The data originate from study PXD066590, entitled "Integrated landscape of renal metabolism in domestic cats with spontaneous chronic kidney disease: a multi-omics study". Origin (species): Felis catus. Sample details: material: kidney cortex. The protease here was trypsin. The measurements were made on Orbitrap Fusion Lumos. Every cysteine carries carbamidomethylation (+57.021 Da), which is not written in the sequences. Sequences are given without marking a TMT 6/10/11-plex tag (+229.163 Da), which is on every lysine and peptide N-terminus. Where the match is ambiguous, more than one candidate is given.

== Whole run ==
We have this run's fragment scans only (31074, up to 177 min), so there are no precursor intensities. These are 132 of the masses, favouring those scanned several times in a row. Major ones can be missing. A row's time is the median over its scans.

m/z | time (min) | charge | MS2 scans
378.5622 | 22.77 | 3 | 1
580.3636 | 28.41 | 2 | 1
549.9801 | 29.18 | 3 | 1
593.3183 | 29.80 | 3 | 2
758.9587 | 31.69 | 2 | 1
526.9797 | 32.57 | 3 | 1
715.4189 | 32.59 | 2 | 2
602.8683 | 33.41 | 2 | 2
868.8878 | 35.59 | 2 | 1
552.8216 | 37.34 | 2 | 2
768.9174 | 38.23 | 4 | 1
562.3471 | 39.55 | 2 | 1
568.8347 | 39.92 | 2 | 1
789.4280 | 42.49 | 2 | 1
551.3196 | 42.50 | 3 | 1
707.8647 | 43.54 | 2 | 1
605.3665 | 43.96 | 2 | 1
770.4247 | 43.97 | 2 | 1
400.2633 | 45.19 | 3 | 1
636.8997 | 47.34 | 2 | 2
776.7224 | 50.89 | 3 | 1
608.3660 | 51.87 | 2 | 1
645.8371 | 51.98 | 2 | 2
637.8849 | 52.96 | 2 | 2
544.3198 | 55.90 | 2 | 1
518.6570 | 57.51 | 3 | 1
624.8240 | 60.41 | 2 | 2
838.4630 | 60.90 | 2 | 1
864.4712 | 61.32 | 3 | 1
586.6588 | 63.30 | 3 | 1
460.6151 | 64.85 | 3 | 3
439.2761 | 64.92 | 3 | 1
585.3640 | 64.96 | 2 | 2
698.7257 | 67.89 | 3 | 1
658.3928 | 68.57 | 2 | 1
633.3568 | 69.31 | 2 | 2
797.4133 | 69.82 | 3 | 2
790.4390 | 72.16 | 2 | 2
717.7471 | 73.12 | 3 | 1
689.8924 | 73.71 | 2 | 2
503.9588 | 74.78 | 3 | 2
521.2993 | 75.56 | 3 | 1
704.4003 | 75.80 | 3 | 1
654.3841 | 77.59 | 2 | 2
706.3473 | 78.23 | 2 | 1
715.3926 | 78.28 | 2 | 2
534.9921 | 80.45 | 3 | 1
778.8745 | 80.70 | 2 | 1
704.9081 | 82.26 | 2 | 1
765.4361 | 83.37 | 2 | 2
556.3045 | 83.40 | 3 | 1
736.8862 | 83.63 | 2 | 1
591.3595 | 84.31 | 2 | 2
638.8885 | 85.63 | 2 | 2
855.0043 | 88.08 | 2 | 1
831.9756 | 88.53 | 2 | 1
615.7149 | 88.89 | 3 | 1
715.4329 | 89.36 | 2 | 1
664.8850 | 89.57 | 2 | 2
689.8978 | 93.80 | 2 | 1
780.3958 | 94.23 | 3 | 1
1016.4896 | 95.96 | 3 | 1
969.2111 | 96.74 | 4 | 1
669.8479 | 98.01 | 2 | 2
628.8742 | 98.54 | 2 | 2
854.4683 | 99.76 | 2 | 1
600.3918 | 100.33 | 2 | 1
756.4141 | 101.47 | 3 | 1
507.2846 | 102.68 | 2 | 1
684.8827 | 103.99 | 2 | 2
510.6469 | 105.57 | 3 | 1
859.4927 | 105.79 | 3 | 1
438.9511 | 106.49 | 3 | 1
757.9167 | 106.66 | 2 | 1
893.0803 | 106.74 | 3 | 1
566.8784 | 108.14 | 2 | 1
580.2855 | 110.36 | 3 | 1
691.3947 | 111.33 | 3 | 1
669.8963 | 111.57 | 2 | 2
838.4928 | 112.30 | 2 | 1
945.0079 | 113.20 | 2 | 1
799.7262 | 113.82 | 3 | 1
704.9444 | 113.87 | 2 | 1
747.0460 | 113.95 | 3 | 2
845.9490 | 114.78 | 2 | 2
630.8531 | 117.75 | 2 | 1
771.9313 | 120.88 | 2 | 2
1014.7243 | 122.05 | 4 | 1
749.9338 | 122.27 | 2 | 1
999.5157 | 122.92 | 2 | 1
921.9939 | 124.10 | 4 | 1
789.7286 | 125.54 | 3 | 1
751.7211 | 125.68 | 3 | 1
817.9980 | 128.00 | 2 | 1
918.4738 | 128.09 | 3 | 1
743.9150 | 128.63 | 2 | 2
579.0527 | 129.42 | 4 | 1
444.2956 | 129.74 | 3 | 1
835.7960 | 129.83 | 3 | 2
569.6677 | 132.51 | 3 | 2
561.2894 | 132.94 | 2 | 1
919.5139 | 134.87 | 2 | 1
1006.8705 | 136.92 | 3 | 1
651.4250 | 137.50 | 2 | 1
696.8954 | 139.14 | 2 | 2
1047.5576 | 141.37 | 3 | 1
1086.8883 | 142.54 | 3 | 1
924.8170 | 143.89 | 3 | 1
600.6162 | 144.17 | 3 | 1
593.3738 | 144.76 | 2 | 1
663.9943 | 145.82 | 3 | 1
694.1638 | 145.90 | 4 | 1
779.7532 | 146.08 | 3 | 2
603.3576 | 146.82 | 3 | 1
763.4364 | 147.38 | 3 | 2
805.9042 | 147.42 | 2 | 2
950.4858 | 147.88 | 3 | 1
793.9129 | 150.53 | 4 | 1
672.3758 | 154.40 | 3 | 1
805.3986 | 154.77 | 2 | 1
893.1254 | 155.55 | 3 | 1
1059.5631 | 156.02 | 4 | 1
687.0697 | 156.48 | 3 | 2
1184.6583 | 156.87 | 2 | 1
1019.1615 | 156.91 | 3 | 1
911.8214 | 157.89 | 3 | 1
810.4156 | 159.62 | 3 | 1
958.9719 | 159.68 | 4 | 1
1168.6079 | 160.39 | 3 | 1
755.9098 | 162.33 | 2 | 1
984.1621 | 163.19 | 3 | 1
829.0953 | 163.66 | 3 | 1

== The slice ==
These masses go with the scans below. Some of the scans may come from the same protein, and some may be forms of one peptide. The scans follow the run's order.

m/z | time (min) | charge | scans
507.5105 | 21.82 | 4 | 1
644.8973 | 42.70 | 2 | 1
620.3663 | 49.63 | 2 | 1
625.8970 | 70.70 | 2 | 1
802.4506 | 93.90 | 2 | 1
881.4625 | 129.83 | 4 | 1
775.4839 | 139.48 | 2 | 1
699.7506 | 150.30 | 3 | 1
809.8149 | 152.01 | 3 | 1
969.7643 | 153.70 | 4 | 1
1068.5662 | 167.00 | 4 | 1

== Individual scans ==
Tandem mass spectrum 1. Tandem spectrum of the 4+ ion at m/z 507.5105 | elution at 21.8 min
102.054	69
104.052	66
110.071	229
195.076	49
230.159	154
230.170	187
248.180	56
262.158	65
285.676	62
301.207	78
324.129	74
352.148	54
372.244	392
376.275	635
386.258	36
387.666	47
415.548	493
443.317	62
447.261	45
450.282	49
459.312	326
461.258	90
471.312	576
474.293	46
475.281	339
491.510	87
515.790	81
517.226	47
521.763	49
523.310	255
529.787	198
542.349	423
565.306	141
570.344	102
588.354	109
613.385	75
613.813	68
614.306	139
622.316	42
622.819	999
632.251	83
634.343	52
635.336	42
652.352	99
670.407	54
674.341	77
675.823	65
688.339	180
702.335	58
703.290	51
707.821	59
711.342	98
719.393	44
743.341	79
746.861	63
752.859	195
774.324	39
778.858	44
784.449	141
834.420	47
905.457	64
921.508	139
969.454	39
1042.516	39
First choice: AAVAAGNHHADMEM[+15.9949]K
How sure: confident, 99%
Lower-ranked matches: n/a
Protein: peptidylprolyl isomerase (FKBP4, A0ABI7Z705)
What each peak is: b11²⁺ at 622.819; y1 at 376.275; b3 at 471.312; b11³⁺ at 415.548; b4 at 542.349; b2 at 372.244; y2-CH4SO at 459.312; y2 at 523.310; immonium H at 110.071; b9²⁺ at 529.787; b13²⁺ at 752.859; intact tag at 230.170; b12²⁺ at 688.339; y2-CH4SO²⁺ at 230.159; b7 at 784.449; b10²⁺ at 565.306; b11-NH3²⁺ at 614.306; b8 at 921.508; y3-CH4SO at 588.354; y3 at 652.352; y11-CH4SO²⁺ at 711.342; b8²⁺ at 461.258; precursor-CH4SO⁴⁺ at 491.510; y11²⁺ at 743.341; b1 at 301.207; b5 at 613.385; int HAD at 324.129; immonium E at 102.054; b11-H2O²⁺ at 613.813; immonium M at 104.052; y2²⁺ at 262.158; y10-CH4SO²⁺ at 675.823; y6-CH4SO at 905.457; y12-CH4SO²⁺ at 746.861; a3 at 443.317; y10²⁺ at 707.821; b6 at 670.407; y3-H2O at 634.343; y5-CH4SO at 834.420; y4-CH4SO at 719.393; y12²⁺ at 778.858; y6 at 969.454; y7-CH4SO at 1042.516

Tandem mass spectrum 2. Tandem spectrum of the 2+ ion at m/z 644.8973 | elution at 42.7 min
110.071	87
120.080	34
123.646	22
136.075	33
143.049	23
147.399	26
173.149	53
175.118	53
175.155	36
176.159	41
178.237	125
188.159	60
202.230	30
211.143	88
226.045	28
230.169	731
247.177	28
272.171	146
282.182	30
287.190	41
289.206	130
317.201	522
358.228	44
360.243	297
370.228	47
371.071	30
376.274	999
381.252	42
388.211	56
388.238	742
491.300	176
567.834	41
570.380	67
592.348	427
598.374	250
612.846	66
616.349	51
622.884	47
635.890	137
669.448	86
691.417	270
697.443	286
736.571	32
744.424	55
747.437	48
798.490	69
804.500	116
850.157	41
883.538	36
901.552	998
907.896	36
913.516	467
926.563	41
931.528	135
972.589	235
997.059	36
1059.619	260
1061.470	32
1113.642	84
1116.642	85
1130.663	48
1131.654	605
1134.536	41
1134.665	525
First choice: SAPLVTDK
How sure: confident, 99%
Lower-ranked matches: n/a
Protein: All-trans-retinol 13,14-reductase (RETSAT, A0ABI7W0M5)
What each peak is: y1 at 376.274; y6 at 901.552; b2 at 388.238; intact tag at 230.169; b1 at 317.201; b7 at 913.516; y3 at 592.348; a2 at 360.243; b5 at 697.443; y4 at 691.417; b4 at 598.374; y7 at 972.589; y2 at 491.300; precursor-H2O²⁺ at 635.890; a1 at 289.206; y5 at 804.500; int PL at 211.143; a5 at 669.448; b6 at 798.490; a4 at 570.380; b2-H2O at 370.228; int APLV at 381.252; y6-H2O at 883.538; int APL at 282.182

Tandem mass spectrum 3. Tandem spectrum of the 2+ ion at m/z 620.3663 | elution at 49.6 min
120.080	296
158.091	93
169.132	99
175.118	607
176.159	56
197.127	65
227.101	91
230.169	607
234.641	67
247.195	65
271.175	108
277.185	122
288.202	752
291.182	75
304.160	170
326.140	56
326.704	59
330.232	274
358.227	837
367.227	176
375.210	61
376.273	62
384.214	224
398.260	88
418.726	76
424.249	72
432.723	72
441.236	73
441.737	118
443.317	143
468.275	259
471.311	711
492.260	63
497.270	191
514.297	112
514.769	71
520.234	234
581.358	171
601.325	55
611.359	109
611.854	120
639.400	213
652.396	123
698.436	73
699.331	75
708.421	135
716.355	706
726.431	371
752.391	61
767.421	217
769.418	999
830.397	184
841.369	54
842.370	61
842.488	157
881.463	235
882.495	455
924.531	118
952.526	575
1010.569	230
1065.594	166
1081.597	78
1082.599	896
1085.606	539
First choice: QLPASPELR
How sure: confident, 99%
Lower-ranked matches: n/a
Protein: All-trans-retinol 13,14-reductase (RETSAT, A0ABI7W0M5)
What each peak is: y7 at 769.418; b1 at 358.227; y2 at 288.202; b2 at 471.311; intact tag at 230.169; y1 at 175.118; b7 at 952.526; y8 at 882.495; b5 at 726.431; a1 at 330.232; b4 at 639.400; y4-NH3 at 497.270; a2 at 443.317; b5-H2O at 708.421; precursor-NH3²⁺ at 611.854; a7 at 924.531; y4 at 514.297; precursor-H2O²⁺ at 611.359; y2-NH3 at 271.175; y1-NH3 at 158.091; int PE at 227.101; a5 at 698.436; y7-NH3 at 752.391; y5 at 601.325

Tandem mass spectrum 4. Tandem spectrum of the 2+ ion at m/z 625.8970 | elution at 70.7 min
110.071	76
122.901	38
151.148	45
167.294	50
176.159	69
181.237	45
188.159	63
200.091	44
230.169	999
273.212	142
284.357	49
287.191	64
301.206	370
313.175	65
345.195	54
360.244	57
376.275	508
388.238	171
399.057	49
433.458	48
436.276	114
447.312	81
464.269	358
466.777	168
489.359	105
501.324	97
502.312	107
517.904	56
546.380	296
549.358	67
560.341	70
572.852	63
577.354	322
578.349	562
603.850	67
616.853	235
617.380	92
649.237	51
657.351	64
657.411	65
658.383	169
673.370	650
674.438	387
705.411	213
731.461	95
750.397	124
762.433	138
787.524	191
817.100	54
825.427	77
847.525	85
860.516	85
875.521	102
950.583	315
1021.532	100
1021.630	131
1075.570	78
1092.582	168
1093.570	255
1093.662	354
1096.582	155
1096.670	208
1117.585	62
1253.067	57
First choice: AYIQGLK
How sure: confident, 99%
Lower-ranked matches: n/a
Protein: All-trans-retinol 13,14-reductase (RETSAT, A0ABI7W0M5)
What each peak is: intact tag at 230.169; y1 at 376.275; y4 at 674.438; b1 at 301.206; b2 at 464.269; b3 at 577.354; y6 at 950.583; y3 at 546.380; b4 at 705.411; y5 at 787.524; a1 at 273.212; b5 at 762.433; a2 at 436.276; y2 at 489.359; b6 at 875.521; precursor-NH3²⁺ at 617.380; a6 at 847.525; a3 at 549.358; y4-NH3 at 657.411

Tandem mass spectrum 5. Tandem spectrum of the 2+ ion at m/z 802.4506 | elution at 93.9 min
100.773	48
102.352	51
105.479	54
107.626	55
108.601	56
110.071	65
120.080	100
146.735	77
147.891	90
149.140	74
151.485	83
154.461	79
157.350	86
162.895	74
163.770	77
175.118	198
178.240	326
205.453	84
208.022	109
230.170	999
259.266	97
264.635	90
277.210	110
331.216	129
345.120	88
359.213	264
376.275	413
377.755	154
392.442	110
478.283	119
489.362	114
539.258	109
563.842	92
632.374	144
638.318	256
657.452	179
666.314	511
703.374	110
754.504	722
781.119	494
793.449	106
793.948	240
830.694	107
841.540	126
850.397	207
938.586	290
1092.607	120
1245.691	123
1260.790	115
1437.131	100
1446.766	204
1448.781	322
First choice: EFCPSPPALK
How sure: confident, 99%
Lower-ranked matches: n/a
Protein: Complement component C7 (C7, A0ABI7YWA4)
What each peak is: intact tag at 230.170; y5 at 754.504; b3 at 666.314; y1 at 376.275; y7 at 938.586; b1 at 359.213; a3 at 638.318; precursor-NH3²⁺ at 793.948; b5 at 850.397; y4 at 657.452; y5²⁺ at 377.755; a1 at 331.216; y6 at 841.540; y9 at 1245.691; a2 at 478.283; y2 at 489.362; precursor-H2O²⁺ at 793.449; immonium F at 120.080; int CPS at 345.120

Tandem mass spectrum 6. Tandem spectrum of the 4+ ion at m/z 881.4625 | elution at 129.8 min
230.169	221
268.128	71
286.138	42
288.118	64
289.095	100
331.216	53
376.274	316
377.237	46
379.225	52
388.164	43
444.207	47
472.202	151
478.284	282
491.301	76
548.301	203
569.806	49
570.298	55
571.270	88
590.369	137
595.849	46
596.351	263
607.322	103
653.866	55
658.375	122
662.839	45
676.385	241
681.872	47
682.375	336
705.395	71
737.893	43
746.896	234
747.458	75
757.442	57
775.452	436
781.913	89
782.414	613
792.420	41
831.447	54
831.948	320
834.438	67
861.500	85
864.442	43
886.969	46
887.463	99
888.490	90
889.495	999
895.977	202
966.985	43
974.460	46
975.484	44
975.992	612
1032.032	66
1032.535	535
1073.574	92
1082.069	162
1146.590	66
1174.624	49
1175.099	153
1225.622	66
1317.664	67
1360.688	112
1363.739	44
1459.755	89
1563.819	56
First choice: TFPTVNPSTGEVICQVAEGDKEDVDK
How sure: confident, 99%
Lower-ranked matches: n/a
Protein: Aldehyde dehydrogenase domain-containing protein (ALDH2, A0ABI8ADG5)
What each peak is: b6 at 889.495; y10²⁺ at 782.414; y13²⁺ at 975.992; y14²⁺ at 1032.535; b5 at 775.452; y8²⁺ at 682.375; y11²⁺ at 831.948; y1 at 376.274; b2 at 478.284; y6²⁺ at 596.351; b4 at 676.385; y9²⁺ at 746.896; intact tag at 230.169; y12²⁺ at 895.977; y15²⁺ at 1082.069; y17²⁺ at 1175.099; int PSTGE at 472.202; y3 at 590.369; b4-H2O at 658.375; b11 at 1360.688; int CQ at 289.095; y12-NH3²⁺ at 887.463; b8 at 1073.574; b12 at 1459.755; int PSTGEV at 571.270; a6 at 861.500; y2 at 491.301; a5 at 747.458; int PST-H2O at 268.128; y4 at 705.395; y5 at 834.438; y20²⁺ at 1317.664; y18²⁺ at 1225.622; y16²⁺ at 1146.590; int TGE at 288.118; b5-H2O at 757.442; y10 at 1563.819; y7²⁺ at 653.866; b1 at 331.216; b9 at 1174.624; y12-H2O²⁺ at 886.969; y8 at 1363.739; int CQV at 388.164; y9-H2O²⁺ at 737.893; y13-H2O²⁺ at 966.985; int PST at 286.138

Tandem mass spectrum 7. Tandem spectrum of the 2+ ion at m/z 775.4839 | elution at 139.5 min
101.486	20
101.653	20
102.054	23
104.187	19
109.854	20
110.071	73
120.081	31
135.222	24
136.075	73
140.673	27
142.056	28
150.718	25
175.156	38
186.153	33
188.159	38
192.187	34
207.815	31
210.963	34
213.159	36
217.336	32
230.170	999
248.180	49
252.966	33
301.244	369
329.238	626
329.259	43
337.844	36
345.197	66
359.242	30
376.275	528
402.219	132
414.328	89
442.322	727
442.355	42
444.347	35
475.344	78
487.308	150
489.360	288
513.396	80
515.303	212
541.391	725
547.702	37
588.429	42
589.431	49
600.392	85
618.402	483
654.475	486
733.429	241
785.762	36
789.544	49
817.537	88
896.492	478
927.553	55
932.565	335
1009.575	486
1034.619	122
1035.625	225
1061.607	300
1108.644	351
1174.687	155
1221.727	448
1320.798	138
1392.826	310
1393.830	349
First choice: VLVLYDELK
How sure: possible, 50%
Lower-ranked matches: VLVLYDEIK (possible, 50%)
These differ only by I and L, which have the same mass.
Protein: ADP/ATP translocase (SLC25A4, A0ABI7X1I6)
What each peak is under the best match: intact tag at 230.170; b2 at 442.322; b3 at 541.391; b1 at 329.238; y1 at 376.275; b4 at 654.475; y6 at 1009.575; y3 at 618.402; y5 at 896.492; y8 at 1221.727; a1 at 301.244; y7 at 1108.644; b6 at 932.565; b7 at 1061.607; y2 at 489.360; y4 at 733.429; b8 at 1174.687; a2 at 414.328; b5 at 817.537; y3-H2O at 600.392; a3 at 513.396; immonium Y at 136.075; a5 at 789.544; int LV at 213.159; immonium E at 102.054

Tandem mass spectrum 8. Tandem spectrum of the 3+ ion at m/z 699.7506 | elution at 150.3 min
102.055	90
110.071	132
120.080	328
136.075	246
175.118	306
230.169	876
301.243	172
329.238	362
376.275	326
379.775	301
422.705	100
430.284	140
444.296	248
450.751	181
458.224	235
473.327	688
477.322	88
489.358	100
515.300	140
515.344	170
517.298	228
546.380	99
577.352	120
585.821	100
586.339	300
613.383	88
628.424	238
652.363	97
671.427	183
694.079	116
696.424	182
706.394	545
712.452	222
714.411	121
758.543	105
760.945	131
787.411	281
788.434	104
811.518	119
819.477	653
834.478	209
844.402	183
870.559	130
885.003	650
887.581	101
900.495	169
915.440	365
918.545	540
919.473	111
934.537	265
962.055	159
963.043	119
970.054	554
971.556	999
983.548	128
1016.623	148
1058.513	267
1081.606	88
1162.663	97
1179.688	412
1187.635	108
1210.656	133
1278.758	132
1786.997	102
First choice: VTFELVYEELLKR
How sure: confident, 99%
Lower-ranked matches: n/a
Protein: Inter-alpha-trypsin inhibitor heavy chain 4 (ITIH4, A0ABI7XZM6)
What each peak is: intact tag at 230.169; b5 at 819.477; y12²⁺ at 885.003; b4 at 706.394; b6 at 918.545; y7 at 1179.688; b1 at 329.238; immonium F at 120.080; y1 at 175.118; y4²⁺ at 379.775; y5²⁺ at 444.296; immonium Y at 136.075; y11²⁺ at 834.478; y9²⁺ at 696.424; a1 at 301.243; y2-NH3 at 515.344; b12²⁺ at 962.055; y6 at 1016.623; b2 at 430.284; b8 at 1210.656; y8 at 1278.758; y10²⁺ at 760.945; y5-NH3 at 870.559; b3 at 577.352; y4 at 758.543; y5 at 887.581; y7-NH3 at 1162.663; immonium E at 102.055; b7 at 1081.606

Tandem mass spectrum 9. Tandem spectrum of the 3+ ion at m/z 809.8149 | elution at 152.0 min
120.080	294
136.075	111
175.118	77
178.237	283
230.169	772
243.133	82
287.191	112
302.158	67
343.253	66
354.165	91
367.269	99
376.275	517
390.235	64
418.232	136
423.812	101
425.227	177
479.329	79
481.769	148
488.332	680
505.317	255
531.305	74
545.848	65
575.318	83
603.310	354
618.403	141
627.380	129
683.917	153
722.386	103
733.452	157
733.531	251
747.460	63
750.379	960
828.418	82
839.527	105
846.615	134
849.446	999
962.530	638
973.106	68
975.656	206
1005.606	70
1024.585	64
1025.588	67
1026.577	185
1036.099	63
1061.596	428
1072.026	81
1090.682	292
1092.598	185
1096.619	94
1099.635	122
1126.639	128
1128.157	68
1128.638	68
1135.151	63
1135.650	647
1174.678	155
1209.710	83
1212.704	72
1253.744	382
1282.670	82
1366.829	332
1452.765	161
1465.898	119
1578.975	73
First choice: GMGGAFVLVLYDELKK
How sure: possible, 50%
Lower-ranked matches: GMGGAFVLVLYDEIKK (possible, 50%)
These differ only by I and L, which have the same mass.
Protein: ADP/ATP translocase (SLC25A4, A0ABI7X1I6)
What each peak is under the best match: b7 at 849.446; b6 at 750.379; intact tag at 230.169; y4²⁺ at 488.332; b8 at 962.530; y1 at 376.275; b9 at 1061.596; y6 at 1253.744; b5 at 603.310; y7 at 1366.829; immonium F at 120.080; y5 at 1090.682; y2 at 733.531; y4 at 975.656; b15²⁺ at 1026.577; b12 at 1452.765; y8²⁺ at 733.452; b10 at 1174.678; y7²⁺ at 683.917; b2 at 418.232; y3 at 846.615; y6²⁺ at 627.380; y8 at 1465.898; b1 at 287.191; immonium Y at 136.075; y10²⁺ at 839.527; a6 at 722.386; y3²⁺ at 423.812; y2²⁺ at 367.269; a5 at 575.318; int EL at 243.133; y4-H2O²⁺ at 479.329; y9 at 1578.975; y14²⁺ at 1005.606; y5²⁺ at 545.848; a2 at 390.235

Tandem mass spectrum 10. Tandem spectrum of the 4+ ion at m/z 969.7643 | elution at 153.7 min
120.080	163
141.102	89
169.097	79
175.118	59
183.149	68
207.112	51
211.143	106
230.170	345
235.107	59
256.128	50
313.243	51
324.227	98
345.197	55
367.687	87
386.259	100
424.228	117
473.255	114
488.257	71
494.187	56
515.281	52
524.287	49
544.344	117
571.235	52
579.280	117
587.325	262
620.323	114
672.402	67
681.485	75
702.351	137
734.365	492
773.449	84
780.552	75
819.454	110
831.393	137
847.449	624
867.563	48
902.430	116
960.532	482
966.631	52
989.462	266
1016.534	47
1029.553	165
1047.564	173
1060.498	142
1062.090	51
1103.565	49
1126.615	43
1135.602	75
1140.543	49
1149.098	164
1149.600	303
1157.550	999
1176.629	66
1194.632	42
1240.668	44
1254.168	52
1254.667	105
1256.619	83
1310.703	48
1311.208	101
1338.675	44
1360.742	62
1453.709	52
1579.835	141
First choice: DQFNLISFSGDATQWKPLLVPASAEDVNQAR
How sure: confident, 99%
Lower-ranked matches: n/a
Protein: Inter-alpha-trypsin inhibitor heavy chain 4 (ITIH4, A0ABI7XZM6)
What each peak is: y11 at 1157.550; b5 at 847.449; b4 at 734.365; b6 at 960.532; intact tag at 230.170; b16²⁺ 13C at 1149.600; y9 at 989.462; y5 at 587.325; b7 at 1047.564; b7-H2O at 1029.553; b16²⁺ at 1149.098; immonium F at 120.080; y10 at 1060.498; y15 at 1579.835; y6 at 702.351; y7 at 831.393; int WK at 544.344; y11²⁺ at 579.280; y8 at 902.430; b2 at 473.255; b3 at 620.323; a5 at 819.454; int PL at 211.143; b18²⁺ 13C at 1254.667; b19²⁺ 13C at 1311.208; int PLL at 324.227; int PA-CO at 141.102; int TQWK at 773.449; y12 at 1256.619; int PA at 169.097; int KPLL at 681.485; y4 at 488.257; int PL-CO at 183.149; int QWK at 672.402; y1 at 175.118; int SF at 235.107; b1 at 345.197; b18²⁺ at 1254.168; b11 at 1453.709; int PASAED at 571.235; y17²⁺ at 1062.090; int SF-CO at 207.112; int PAS at 256.128; b19²⁺ at 1310.703; b10 at 1338.675; b8 at 1194.632

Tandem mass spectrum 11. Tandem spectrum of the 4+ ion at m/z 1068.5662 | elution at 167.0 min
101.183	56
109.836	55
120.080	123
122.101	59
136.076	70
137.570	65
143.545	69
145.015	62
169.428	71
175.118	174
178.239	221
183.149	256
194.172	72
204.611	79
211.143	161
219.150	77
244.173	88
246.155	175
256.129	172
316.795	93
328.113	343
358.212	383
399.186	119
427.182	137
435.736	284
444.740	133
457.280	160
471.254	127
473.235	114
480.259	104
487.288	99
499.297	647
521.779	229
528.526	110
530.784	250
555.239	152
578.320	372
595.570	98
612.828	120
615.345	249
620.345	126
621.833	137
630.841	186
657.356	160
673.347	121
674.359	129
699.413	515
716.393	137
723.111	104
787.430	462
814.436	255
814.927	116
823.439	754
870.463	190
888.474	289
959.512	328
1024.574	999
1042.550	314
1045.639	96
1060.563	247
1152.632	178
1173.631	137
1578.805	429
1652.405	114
First choice: AWQTATATLSASNLIYPIFVTDVPDDVQPIDSLPGVAR
How sure: probable, 90%
Lower-ranked matches: n/a
Protein: Delta-aminolevulinic acid dehydratase (ALAD, A0ABI7XYL0)
What each peak is: y10 at 1024.574; y5 at 499.297; y7 at 699.413; b5 at 787.430; y15 at 1578.805; int PIF at 358.212; int PDD at 328.113; b7 at 959.512; b8-H2O at 1042.550; b6 at 888.474; int PI-CO at 183.149; y8 at 814.436; b3 at 615.345; b8 at 1060.563; b6-H2O at 870.463; y11 at 1152.632; y2 at 246.155; y1 at 175.118; int PI at 211.143; int PIFV at 457.280; int PDDVQ at 555.239; b4 at 716.393; b9 at 1173.631; int DVPD at 427.182; immonium F at 120.080; b2 at 487.288; immonium Y at 136.076

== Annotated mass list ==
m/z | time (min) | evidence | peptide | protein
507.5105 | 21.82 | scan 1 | AAVAAGNHHADMEM[+15.9949]K | FKBP4
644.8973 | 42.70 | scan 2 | SAPLVTDK | RETSAT
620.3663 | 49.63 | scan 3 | QLPASPELR | RETSAT
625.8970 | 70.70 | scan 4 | AYIQGLK | RETSAT
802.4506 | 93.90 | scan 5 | EFCPSPPALK | Complement component C7 (A0ABI7YWA4)
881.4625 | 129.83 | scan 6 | TFPTVNPSTGEVICQVAEGDKEDVDK | ALDH2
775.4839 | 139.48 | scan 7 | VLVLYDELK (I or L uncertain) | SLC25A4
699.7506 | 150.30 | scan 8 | VTFELVYEELLKR | ITIH4
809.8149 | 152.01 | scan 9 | GMGGAFVLVLYDELKK (I or L uncertain) | SLC25A4
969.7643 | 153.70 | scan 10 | DQFNLISFSGDATQWKPLLVPASAEDVNQAR | ITIH4
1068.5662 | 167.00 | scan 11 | AWQTATATLSASNLIYPIFVTDVPDDVQPIDSLPGVAR | ALAD

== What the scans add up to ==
- Scans 2, 3 and 4: 3 peptides of All-trans-retinol 13,14-reductase (RETSAT, A0ABI7W0M5). These scans cover residues 44-51, 178-184 and 251-259 of its 611 residues.
- Scans 7 and 9: 2 peptides of ADP/ATP translocase (SLC25A4, A0ABI7X1I6). These scans cover residues 281-296 of its 298 residues.
- Scans 8 and 10: 2 peptides of Inter-alpha-trypsin inhibitor heavy chain 4 (ITIH4, A0ABI7XZM6). These scans cover residues 195-207 and 362-392 of its 988 residues.